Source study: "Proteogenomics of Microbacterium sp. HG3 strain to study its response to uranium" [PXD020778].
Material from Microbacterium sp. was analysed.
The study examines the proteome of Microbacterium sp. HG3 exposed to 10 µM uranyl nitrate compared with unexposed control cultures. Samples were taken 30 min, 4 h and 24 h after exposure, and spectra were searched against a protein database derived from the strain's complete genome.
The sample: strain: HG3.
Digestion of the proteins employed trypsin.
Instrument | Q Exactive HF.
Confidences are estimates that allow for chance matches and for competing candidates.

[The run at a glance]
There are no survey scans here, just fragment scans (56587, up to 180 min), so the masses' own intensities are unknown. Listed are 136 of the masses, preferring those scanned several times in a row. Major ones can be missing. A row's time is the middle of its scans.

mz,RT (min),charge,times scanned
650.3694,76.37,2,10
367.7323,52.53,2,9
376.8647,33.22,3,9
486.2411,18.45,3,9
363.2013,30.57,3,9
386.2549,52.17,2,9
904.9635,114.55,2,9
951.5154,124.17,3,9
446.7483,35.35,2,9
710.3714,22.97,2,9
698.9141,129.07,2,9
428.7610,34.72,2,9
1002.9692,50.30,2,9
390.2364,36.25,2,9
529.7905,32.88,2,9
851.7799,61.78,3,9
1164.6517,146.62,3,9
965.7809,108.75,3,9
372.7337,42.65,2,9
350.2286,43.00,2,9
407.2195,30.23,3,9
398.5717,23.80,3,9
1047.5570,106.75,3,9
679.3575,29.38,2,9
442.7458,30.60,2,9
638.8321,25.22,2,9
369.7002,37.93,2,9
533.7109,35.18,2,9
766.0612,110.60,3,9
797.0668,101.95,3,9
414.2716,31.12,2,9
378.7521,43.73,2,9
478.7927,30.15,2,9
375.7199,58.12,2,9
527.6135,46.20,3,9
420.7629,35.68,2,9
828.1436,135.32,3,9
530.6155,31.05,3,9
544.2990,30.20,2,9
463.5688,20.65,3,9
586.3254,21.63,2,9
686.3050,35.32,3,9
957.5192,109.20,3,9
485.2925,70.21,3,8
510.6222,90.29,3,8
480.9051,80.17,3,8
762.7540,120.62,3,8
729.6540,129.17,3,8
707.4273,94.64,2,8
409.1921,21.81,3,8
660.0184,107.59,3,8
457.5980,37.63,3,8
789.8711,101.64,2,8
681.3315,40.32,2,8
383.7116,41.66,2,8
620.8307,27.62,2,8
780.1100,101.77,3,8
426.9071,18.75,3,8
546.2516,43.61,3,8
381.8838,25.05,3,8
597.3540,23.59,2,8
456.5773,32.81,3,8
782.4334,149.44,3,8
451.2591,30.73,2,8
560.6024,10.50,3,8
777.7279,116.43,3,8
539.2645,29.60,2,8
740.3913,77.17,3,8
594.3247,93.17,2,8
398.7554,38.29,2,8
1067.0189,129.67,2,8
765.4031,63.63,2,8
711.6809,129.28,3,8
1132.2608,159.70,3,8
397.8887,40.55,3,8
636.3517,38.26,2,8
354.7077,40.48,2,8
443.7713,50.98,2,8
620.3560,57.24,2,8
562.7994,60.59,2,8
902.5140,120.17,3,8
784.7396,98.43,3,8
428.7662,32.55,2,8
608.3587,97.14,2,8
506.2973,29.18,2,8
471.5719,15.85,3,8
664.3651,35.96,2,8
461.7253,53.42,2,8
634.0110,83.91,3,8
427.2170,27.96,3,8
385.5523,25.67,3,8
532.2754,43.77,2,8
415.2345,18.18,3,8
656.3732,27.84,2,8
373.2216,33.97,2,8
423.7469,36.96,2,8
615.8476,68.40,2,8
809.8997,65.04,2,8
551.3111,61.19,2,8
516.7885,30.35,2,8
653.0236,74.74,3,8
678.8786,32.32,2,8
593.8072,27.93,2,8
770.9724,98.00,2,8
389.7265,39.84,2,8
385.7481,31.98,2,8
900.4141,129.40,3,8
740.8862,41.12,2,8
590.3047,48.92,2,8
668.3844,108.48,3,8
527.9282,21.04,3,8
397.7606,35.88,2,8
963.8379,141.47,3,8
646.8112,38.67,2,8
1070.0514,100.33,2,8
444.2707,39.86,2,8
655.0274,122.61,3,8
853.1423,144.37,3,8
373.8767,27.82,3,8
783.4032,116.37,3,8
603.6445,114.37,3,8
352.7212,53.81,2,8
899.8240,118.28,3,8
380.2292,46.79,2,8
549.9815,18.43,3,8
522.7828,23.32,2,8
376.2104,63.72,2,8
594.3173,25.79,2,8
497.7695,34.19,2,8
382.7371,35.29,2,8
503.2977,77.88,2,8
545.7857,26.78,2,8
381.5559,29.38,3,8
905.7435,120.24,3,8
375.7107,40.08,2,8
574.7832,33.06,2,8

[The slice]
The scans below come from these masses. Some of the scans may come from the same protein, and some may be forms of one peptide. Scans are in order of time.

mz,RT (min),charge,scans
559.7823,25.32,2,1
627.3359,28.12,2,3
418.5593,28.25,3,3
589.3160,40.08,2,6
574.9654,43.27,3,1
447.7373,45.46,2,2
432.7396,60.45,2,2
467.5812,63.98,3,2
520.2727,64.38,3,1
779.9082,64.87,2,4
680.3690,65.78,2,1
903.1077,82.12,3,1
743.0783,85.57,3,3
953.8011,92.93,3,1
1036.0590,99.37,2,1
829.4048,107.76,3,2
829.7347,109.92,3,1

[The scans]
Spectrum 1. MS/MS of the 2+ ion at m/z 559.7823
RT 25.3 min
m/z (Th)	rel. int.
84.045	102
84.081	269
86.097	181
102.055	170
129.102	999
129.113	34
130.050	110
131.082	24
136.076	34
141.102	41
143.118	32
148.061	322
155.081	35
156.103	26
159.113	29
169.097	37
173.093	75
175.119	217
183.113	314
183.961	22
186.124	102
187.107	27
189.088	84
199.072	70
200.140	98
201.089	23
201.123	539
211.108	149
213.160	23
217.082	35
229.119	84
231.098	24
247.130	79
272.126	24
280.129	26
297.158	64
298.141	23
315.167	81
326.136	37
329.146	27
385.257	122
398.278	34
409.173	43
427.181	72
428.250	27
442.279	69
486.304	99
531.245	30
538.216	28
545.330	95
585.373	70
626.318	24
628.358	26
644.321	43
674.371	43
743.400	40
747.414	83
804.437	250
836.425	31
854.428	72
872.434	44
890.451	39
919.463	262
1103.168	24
Fragment annotation: {"y1": 148.061, "y2": 247.130, "y5": 545.330, "y6": 674.371, "y8": 890.451, "b2": 229.119, "b8": 872.434, "y1-H2O": 130.050, "b2-H2O": 211.108, "b3-H2O": 326.136, "b4-H2O": 427.181, "b8-H2O": 854.428, "a1": 102.055, "a2": 201.123, "internal-EGK-H2O": 297.158, "internal-EGK": 315.167, "internal-GKLV": 398.278, "internal-EGKL": 428.250, "imm(E-H2O)": 84.045, "imm(K-NH3)": 84.081, "imm(L/I)": 86.097}
Hits: {"EVDTEGKLVE": "secure"}

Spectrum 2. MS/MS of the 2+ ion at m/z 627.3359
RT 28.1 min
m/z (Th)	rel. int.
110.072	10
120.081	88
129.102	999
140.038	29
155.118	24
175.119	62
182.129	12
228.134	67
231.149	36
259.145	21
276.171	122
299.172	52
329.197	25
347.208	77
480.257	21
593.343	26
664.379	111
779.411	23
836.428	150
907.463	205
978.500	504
Fragment annotation: {"y1": 175.119, "y4": 480.257, "y5": 593.343, "y6": 664.379, "y7": 779.411, "y8": 836.428, "y9": 907.463, "y10": 978.500, "b2": 276.171, "b3": 347.208, "b2-NH3": 259.145, "b3-H2O": 329.197, "imm(F)": 120.081}
Hits: {"FKAAGDALYAAR": "secure"}
Source protein: DUF349 domain-containing protein (PWF71_08000, A0AAJ6ARF9, Microbacterium maritypicum)

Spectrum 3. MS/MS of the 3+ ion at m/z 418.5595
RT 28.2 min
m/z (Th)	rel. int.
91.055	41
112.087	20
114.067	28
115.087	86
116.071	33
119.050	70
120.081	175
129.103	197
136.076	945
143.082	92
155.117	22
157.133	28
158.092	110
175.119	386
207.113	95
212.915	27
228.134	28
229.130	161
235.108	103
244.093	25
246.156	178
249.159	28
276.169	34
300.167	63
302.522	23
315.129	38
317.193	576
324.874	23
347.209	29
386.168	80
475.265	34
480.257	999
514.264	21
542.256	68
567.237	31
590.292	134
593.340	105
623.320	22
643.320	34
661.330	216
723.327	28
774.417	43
The same neutral mass as scan 2, in a different charge state and at about the same time. The peaks in common include that scan's b2, b3, y1, y4 and y5.
Fragment annotation: {"y1": 175.119, "y2": 246.156, "y3": 317.193, "y4": 480.257, "y5": 593.340, "b2": 276.169, "b3": 347.209, "b5": 475.265, "b6": 590.292, "b7": 661.330, "b8": 774.417, "y1-NH3": 158.092, "y2-NH3": 229.130, "y3-NH3": 300.167, "b7-H2O": 643.320, "internal-AA-CO": 115.087, "internal-AA": 143.082, "internal-YA-CO": 207.113, "internal-YA": 235.108, "internal-AGD": 244.093, "internal-AAGD": 315.129, "imm(R-NH3)": 112.087, "imm(F)": 120.081, "imm(Y)": 136.076}
Hits: {"FKAAGDALYAAR": "probable"}
Source protein: DUF349 domain-containing protein (PWF71_08000, A0AAJ6ARF9, Microbacterium maritypicum)

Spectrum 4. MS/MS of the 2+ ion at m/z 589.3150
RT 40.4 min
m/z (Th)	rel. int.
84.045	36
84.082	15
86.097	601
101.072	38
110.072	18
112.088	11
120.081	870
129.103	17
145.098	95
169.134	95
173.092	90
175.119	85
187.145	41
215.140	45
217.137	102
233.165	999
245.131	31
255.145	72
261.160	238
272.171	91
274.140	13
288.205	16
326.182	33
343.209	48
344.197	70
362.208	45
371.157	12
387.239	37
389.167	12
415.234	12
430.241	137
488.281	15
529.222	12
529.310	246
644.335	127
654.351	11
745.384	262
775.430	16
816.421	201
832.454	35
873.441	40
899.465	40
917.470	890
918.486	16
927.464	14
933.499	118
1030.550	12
Fragment annotation: {"y1": 175.119, "y2": 272.171, "y3": 343.209, "y4": 430.241, "y5": 529.310, "y6": 644.335, "y7": 745.384, "y8": 816.421, "y9": 917.470, "y10": 1030.550, "b2": 261.160, "b3": 362.208, "y2-NH3": 255.145, "y3-NH3": 326.182, "y9-H2O": 899.465, "b3-H2O": 344.197, "b4-H2O": 415.234, "a2": 233.165, "internal-TA-CO": 145.098, "internal-TA": 173.092, "internal-IT-CO": 187.145, "internal-IT": 215.140, "internal-TAT": 274.140, "internal-TATD": 389.167, "imm(L/I)": 86.097, "imm(R-NH3)": 112.088, "imm(F)": 120.081}
Hits: {"FITATDVSAPR": "secure"}
Source protein: L-threonine 3-dehydrogenase (F6W70_09925, A0AAD3X5K5, Microbacterium maritypicum)
Looks chimeric with: IMTGSTVAELR/2 at m/z 589.32, with b2 245.131, y2 288.205, y4 488.281, y7 775.430, y8 832.454, y9 933.499

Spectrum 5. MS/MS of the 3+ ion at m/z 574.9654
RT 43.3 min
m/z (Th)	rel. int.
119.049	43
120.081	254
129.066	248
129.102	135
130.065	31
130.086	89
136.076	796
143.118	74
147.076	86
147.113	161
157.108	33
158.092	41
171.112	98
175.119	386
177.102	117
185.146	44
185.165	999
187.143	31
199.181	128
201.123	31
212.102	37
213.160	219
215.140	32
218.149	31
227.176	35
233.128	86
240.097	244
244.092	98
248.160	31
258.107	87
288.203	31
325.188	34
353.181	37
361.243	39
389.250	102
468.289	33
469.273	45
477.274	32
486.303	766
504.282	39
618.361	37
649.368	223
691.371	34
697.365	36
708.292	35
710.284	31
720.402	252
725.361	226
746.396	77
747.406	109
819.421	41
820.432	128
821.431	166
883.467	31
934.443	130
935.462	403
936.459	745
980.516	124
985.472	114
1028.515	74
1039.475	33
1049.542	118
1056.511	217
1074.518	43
Fragment annotation: {"y1": 175.119, "y2": 288.203, "y3": 389.250, "y4": 486.303, "y5": 649.368, "y5^2": 325.188, "y6": 720.402, "y7": 883.467, "y8": 980.516, "b2": 258.107, "b9": 1074.518, "y1-H2O": 157.108, "y1-NH3": 158.092, "y4-H2O": 468.289, "y4-NH3": 469.273, "b2-H2O": 240.097, "b3-H2O": 353.181, "b6-H2O": 725.361, "b8-H2O": 985.472, "b9-H2O": 1056.511, "internal-TL-CO": 187.143, "internal-LS": 201.123, "internal-TL": 215.140, "imm(Y)": 136.076}
Hits: {"EQLSREPYAYPTLR": "secure"}

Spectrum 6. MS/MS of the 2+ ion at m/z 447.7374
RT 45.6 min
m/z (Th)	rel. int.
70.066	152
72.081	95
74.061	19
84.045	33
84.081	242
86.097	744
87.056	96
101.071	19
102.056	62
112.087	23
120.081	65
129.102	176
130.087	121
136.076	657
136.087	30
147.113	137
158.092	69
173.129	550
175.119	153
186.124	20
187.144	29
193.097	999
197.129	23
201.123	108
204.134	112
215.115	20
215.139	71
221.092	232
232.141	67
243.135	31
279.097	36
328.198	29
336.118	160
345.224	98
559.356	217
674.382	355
Fragment annotation: {"y1": 175.119, "y2": 232.141, "y3": 345.224, "y5": 559.356, "y6": 674.382, "b2": 221.092, "b3": 336.118, "y1-NH3": 158.092, "y2-NH3": 215.115, "y3-NH3": 328.198, "a2": 193.097, "internal-LT-CO": 187.144, "internal-LT-H2O": 197.129, "internal-LT": 215.139, "internal-YD": 279.097, "imm(T)": 74.061, "imm(L/I)": 86.097, "imm(R-NH3)": 112.087, "imm(Y)": 136.076}
Hits: {"GYDLTLGR": "secure"}
Source protein: non-specific serine/threonine protein kinase (MLI01_01260, A0A4Y4B0H0, Microbacterium maritypicum)

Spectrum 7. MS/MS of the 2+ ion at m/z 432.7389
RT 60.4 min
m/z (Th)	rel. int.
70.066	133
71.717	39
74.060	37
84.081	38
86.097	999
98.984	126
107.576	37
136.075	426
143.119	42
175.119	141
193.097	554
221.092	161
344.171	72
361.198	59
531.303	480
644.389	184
Fragment annotation: {"y1": 175.119, "y2": 361.198, "y4": 531.303, "y5": 644.389, "b2": 221.092, "y2-NH3": 344.171, "a2": 193.097, "imm(L/I)": 86.097, "imm(Y)": 136.075}
Hits: {"GYIGIWR": "secure"}

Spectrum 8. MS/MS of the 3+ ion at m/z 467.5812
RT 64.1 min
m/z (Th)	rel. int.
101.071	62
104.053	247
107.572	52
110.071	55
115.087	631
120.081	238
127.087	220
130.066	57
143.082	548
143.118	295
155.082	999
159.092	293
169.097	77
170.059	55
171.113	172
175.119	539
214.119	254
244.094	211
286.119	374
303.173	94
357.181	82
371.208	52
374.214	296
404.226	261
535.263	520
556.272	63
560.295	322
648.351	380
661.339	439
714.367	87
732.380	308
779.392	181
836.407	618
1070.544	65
Fragment annotation: {"y1": 175.119, "y2": 303.173, "y3": 374.214, "y4": 560.295, "y5": 661.339, "y6": 732.380, "b2": 143.082, "b3": 214.119, "b6": 556.272, "y6-H2O": 714.367, "y9-H2O": 1070.544, "a2": 115.087, "internal-AV-CO": 143.118, "internal-AV": 171.113, "internal-DQ": 244.094, "imm(Q)": 101.071, "imm(W)": 159.092}
Hits: {"AAAVDQLATWAQR": "secure"}

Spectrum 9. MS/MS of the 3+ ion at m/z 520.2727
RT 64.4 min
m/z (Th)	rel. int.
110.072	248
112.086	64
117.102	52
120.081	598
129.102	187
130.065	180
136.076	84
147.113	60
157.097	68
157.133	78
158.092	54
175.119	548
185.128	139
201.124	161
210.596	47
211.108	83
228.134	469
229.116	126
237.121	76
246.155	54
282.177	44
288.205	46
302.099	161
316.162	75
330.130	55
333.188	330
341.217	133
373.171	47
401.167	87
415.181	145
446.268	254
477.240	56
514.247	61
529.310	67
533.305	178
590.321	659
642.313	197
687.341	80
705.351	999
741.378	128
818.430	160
Fragment annotation: {"y1": 175.119, "y2": 246.155, "y3": 333.188, "y4": 446.268, "y5": 533.305, "y6": 590.321, "y7": 705.351, "y8": 818.430, "b2": 228.134, "b3": 341.217, "b6": 642.313, "b7": 741.378, "y1-NH3": 158.092, "y3-NH3": 316.162, "y7-H2O": 687.341, "b2-NH3": 211.108, "internal-IA-CO": 157.133, "internal-IA": 185.128, "internal-SI": 201.124, "internal-ADD": 302.099, "internal-DDV": 330.130, "internal-IDGS": 373.171, "internal-ADDV": 401.167, "internal-IADD": 415.181, "imm(R-NH3)": 112.086}
Hits: {"VQIADDVIDGSISAR": "secure"}
Source protein: ATP synthase subunit delta (atpH, A0AAD3ZZS2, Microbacterium maritypicum)

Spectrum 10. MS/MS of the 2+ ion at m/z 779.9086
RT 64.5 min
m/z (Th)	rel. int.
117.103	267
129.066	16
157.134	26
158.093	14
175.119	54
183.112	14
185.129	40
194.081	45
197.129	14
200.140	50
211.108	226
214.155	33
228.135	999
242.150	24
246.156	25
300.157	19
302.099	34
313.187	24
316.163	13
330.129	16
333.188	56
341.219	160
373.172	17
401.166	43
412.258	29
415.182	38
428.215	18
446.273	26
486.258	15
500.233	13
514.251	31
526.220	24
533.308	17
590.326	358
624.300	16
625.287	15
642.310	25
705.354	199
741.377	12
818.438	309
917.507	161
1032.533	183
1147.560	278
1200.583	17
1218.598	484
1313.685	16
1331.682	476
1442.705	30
The same neutral mass as scan 9, in a different charge state and at about the same time. Shared peaks include that scan's y1, y2, y3, y4, y5, y6, y7 and y8.
Fragment annotation: {"y1": 175.119, "y2": 246.156, "y3": 333.188, "y4": 446.273, "y5": 533.308, "y6": 590.326, "y7": 705.354, "y8": 818.438, "y9": 917.507, "y10": 1032.533, "y11": 1147.560, "y12": 1218.598, "y13": 1331.682, "b2": 228.135, "b3": 341.219, "b4": 412.258, "b6": 642.310, "b7": 741.377, "y1-NH3": 158.093, "y3-NH3": 316.163, "y12-H2O": 1200.583, "y14-NH3": 1442.705, "b2-NH3": 211.108, "b6-H2O": 624.300, "b6-NH3": 625.287, "a2": 200.140, "internal-IA-CO": 157.134, "internal-IA": 185.129, "internal-QI-CO": 214.155, "internal-QI": 242.150, "internal-IAD": 300.157, "internal-ADD": 302.099, "internal-QIA": 313.187, "internal-DDV": 330.129, "internal-IDGS": 373.172, "internal-ADDV": 401.166, "internal-IADD": 415.182, "internal-QIAD": 428.215}
Hits: {"VQIADDVIDGSISAR": "secure"}
Source protein: ATP synthase subunit delta (atpH, A0AAD3ZZS2, Microbacterium maritypicum)

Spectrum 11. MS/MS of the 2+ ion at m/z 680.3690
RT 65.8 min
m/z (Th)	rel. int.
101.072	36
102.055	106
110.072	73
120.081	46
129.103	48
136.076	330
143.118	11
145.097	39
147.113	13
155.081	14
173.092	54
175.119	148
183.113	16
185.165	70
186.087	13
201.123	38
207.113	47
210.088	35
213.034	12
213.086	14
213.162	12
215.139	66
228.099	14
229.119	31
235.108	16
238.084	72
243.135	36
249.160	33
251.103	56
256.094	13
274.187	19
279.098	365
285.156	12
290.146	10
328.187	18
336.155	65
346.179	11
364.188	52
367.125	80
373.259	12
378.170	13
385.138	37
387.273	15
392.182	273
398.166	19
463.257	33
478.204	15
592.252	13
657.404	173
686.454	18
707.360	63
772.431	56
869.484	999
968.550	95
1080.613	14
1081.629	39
Fragment annotation: {"y1": 175.119, "y2": 274.187, "y3": 373.259, "y6": 657.404, "y7": 772.431, "y8": 869.484, "y9": 968.550, "y10": 1081.629, "b2": 279.098, "b3": 392.182, "a2": 251.103, "a3": 364.188, "internal-IV-CO": 185.165, "internal-AN": 186.087, "internal-DI-CO": 201.123, "internal-PD": 213.086, "internal-IV": 213.162, "internal-DI": 229.119, "internal-ANV": 285.156, "internal-DIV": 328.187, "internal-PDAN": 398.166, "imm(Y)": 136.076}
Hits: {"YDIVPDANVVVR": "secure"}
Source protein: Type I pantothenate kinase (coaA, A0ACD4B8N1, Microbacterium maritypicum)

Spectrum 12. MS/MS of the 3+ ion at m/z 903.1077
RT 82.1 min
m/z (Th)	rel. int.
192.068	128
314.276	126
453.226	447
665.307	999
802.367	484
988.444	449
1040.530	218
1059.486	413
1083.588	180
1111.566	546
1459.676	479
Fragment annotation: {"y3": 453.226, "y5": 665.307, "y6": 802.367, "y7": 988.444, "y8": 1059.486, "y12": 1459.676, "b9": 1040.530, "b10": 1111.566}
Hits: {"DGELRDQLLAHGTELAWHPDFMR": "probable"}

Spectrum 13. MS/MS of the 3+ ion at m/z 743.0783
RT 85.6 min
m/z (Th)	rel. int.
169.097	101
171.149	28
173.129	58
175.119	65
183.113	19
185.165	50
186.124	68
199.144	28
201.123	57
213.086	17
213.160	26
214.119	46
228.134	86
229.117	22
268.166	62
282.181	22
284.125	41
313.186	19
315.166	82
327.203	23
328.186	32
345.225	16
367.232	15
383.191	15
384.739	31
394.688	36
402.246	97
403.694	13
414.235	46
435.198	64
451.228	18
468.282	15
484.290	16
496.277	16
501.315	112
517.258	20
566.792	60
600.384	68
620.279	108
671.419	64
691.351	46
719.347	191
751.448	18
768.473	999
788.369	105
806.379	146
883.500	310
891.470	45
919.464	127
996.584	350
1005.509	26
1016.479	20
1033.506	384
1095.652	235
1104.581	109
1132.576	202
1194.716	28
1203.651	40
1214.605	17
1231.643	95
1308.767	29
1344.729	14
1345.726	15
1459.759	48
Fragment annotation: {"y1": 175.119, "y3": 345.225, "y4": 402.246, "y5": 501.315, "y6": 600.384, "y7": 671.419, "y8": 768.473, "y8^2": 384.739, "y9": 883.500, "y10": 996.584, "y11": 1095.652, "y12": 1194.716, "y13": 1308.767, "b3": 435.198, "b5": 620.279, "b6": 719.347, "b7": 806.379, "b7^2": 403.694, "b8": 919.464, "b9": 1033.506, "b9^2": 517.258, "b10": 1132.576, "b10^2": 566.792, "b11": 1231.643, "b12": 1344.729, "b13": 1459.759, "y5-NH3": 484.290, "y8-NH3": 751.448, "b7-H2O": 788.369, "b7-H2O^2": 394.688, "b8-H2O^2": 451.228, "b9-NH3": 1016.479, "a6": 691.351, "a8": 891.470, "a9": 1005.509, "a10": 1104.581, "a11": 1203.651, "internal-PA": 169.097, "internal-VV-CO": 171.149, "internal-SL-CO": 173.129, "internal-SL-H2O": 183.113, "internal-VI-CO": 185.165, "internal-NV-CO": 186.124, "internal-VV": 199.144, "internal-SL": 201.123, "internal-DP": 213.086, "internal-VI": 213.160, "internal-NV": 214.119, "internal-QV": 228.134, "internal-ID": 229.117, "internal-PAV": 268.166, "internal-DPA": 284.125, "internal-NVV": 313.186, "internal-QVS": 315.166, "internal-LNV": 327.203, "internal-VID": 328.186, "internal-PAVV": 367.232, "internal-DPAV": 383.191, "internal-VSLN": 414.235, "b12 M+1": 1345.726}
Hits: {"RYDGQVSLNVVIDPAVVGGLR": "secure"}
Source protein: ATP synthase subunit delta (atpH, A0AAD3ZZS2, Microbacterium maritypicum)

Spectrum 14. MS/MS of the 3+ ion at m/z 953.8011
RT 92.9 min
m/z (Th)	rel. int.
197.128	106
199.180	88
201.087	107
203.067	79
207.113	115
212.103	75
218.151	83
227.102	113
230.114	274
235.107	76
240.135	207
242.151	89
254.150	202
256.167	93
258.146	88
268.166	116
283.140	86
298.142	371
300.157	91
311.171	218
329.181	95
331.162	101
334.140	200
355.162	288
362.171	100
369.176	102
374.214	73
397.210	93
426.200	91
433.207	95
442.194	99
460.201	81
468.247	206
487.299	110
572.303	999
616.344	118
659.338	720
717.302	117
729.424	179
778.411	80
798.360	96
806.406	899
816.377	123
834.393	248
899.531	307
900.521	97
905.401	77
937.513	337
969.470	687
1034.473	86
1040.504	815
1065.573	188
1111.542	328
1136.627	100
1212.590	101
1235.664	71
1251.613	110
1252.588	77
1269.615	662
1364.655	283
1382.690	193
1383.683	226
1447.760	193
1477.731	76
Fragment annotation: {"y2": 218.151, "y5": 572.303, "y6": 659.338, "y7": 806.406, "y8": 969.470, "y9": 1040.504, "y10": 1111.542, "y11": 1212.590, "y12": 1269.615, "y13": 1382.690, "b3": 258.146, "b5": 460.201, "b9": 834.393, "b11": 1034.473, "y3-NH3": 329.181, "y12-H2O": 1251.613, "y12-NH3": 1252.588, "b3-H2O": 240.135, "b4-H2O": 355.162, "b5-H2O": 442.194, "b8-H2O": 717.302, "b9-H2O": 816.377, "internal-AE": 201.087, "internal-SD": 203.067, "internal-AY-CO": 207.113, "internal-TQ-H2O": 212.103, "internal-PE": 227.102, "internal-TQ": 230.114, "internal-AY": 235.107, "internal-QI": 242.151, "internal-VAE": 300.157, "internal-TTQ": 331.162, "internal-PEQA": 426.200, "y13 M+1": 1383.683}
Hits: {"AVSDSSSTVAETTQIIGTAAYFSPEQAK": "secure"}
Source protein: non-specific serine/threonine protein kinase (MLI01_01260, A0A4Y4B0H0, Microbacterium maritypicum)

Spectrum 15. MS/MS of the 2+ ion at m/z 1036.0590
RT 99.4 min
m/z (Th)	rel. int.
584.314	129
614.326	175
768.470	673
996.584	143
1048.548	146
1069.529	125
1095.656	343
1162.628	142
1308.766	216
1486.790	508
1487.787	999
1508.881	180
Against scan 13, the neutral mass is about 156.11 Da lighter. Recurring here: scan 13's y8, y10, y11 and y13.
Fragment annotation: {"y8": 768.470, "y10": 996.584, "y11": 1095.656, "y13": 1308.766, "y15": 1508.881}
Hits: {"YDGQVSLNVVIDPAVVGGLR": "probable"}
Source protein: ATP synthase subunit delta (atpH, A0AAD3ZZS2, Microbacterium maritypicum)

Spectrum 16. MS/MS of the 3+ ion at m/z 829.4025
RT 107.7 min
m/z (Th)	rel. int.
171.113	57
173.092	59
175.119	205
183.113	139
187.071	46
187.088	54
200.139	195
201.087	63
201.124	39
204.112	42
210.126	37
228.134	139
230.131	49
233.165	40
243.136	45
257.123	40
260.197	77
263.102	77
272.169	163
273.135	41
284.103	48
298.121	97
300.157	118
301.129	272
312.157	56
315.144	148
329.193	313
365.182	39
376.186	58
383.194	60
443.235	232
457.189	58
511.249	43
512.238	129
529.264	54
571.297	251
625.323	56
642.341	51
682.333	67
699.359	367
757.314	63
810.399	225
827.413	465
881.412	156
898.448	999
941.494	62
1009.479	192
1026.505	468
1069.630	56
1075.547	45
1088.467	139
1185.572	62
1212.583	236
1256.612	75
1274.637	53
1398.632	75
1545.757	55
Fragment annotation: {"y1": 175.119, "y2": 272.169, "y3": 329.193, "y4": 443.235, "y5": 571.297, "y7": 827.413, "y8": 898.448, "y9": 1026.505, "y10": 1212.583, "y12": 1398.632, "b2": 228.134, "b5": 529.264, "b6": 642.341, "b7": 699.359, "b9": 941.494, "b12": 1274.637, "y8-NH3": 881.412, "y9-NH3": 1009.479, "b2-H2O": 210.126, "b3-NH3": 312.157, "b4-NH3": 383.194, "b5-H2O": 511.249, "b5-NH3": 512.238, "b6-NH3": 625.323, "b7-NH3": 682.333, "b8-H2O": 810.399, "b11-H2O": 1185.572, "b12-H2O": 1256.612, "a2": 200.139, "internal-LG": 171.113, "internal-TA": 173.092, "internal-VT-H2O": 183.113, "internal-GE": 187.071, "internal-AE": 201.087, "internal-VT": 201.124, "internal-EL": 243.136, "internal-QQ": 257.123, "internal-FD": 263.102, "internal-ELG": 300.157, "internal-WQ": 315.144, "internal-LFD": 376.186}
Hits: {"QVTAELGELFDAWQAQQQNGPR": "probable"}
Source protein: DUF349 domain-containing protein (PWF71_08000, A0AAJ6ARF9, Microbacterium maritypicum)

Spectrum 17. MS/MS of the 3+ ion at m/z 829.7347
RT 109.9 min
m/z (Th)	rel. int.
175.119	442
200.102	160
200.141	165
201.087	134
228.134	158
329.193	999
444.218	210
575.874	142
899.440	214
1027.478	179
Compared with scan 16, this peptide measures about 1.00 Da heavier. Recurring here: that scan's b2, y1 and y3. Shifted by that mass: scan 16's y8 to 899.440.
Fragment annotation: {"y1": 175.119, "y3": 329.193, "y4": 444.218, "y8": 899.440, "y9": 1027.478, "b2": 228.134, "a2": 200.141, "internal-QA": 200.102, "internal-AE": 201.087}
Hits: {"QVTAELGELFDAWQAQQQN(deam)GPR": "probable"}
Source protein: DUF349 domain-containing protein (PWF71_08000, A0AAJ6ARF9, Microbacterium maritypicum)

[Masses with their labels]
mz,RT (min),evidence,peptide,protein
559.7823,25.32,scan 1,EVDTEGKLVE,-
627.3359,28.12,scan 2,FKAAGDALYAAR,DUF349 domain-containing protein (A0AAJ6ARF9)
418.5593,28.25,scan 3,FKAAGDALYAAR,DUF349 domain-containing protein (A0AAJ6ARF9)
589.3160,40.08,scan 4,FITATDVSAPR,L-threonine 3-dehydrogenase (A0AAD3X5K5)
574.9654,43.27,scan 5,EQLSREPYAYPTLR,-
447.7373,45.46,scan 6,GYDLTLGR,non-specific serine/threonine protein kinase (A0A4Y4B0H0)
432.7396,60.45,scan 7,GYIGIWR,-
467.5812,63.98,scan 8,AAAVDQLATWAQR,-
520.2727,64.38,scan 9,VQIADDVIDGSISAR,atpH
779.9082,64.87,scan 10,VQIADDVIDGSISAR,atpH
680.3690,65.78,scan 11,YDIVPDANVVVR,coaA
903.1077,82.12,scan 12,DGELRDQLLAHGTELAWHPDFMR,-
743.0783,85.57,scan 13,RYDGQVSLNVVIDPAVVGGLR,atpH
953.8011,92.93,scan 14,AVSDSSSTVAETTQIIGTAAYFSPEQAK,non-specific serine/threonine protein kinase (A0A4Y4B0H0)
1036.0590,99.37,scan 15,YDGQVSLNVVIDPAVVGGLR,atpH
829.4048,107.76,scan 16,QVTAELGELFDAWQAQQQNGPR,DUF349 domain-containing protein (A0AAJ6ARF9)
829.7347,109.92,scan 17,QVTAELGELFDAWQAQQQN(deam)GPR,DUF349 domain-containing protein (A0AAJ6ARF9)

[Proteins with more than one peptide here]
- Scans 2, 3, 16 and 17: 2 peptides of DUF349 domain-containing protein (PWF71_08000, A0AAJ6ARF9, Microbacterium maritypicum). These scans cover residues 190-211 and 299-310 of its 452 residues.
- Scans 6 and 14: 2 peptides of non-specific serine/threonine protein kinase (MLI01_01260, A0A4Y4B0H0, Microbacterium maritypicum). These scans cover residues 29-36 and 165-192 of its 562 residues.
- Scans 9, 10, 13 and 15: 3 peptides of ATP synthase subunit delta (atpH, A0AAD3ZZS2, Microbacterium maritypicum). These scans cover residues 218-253 of its 263 residues.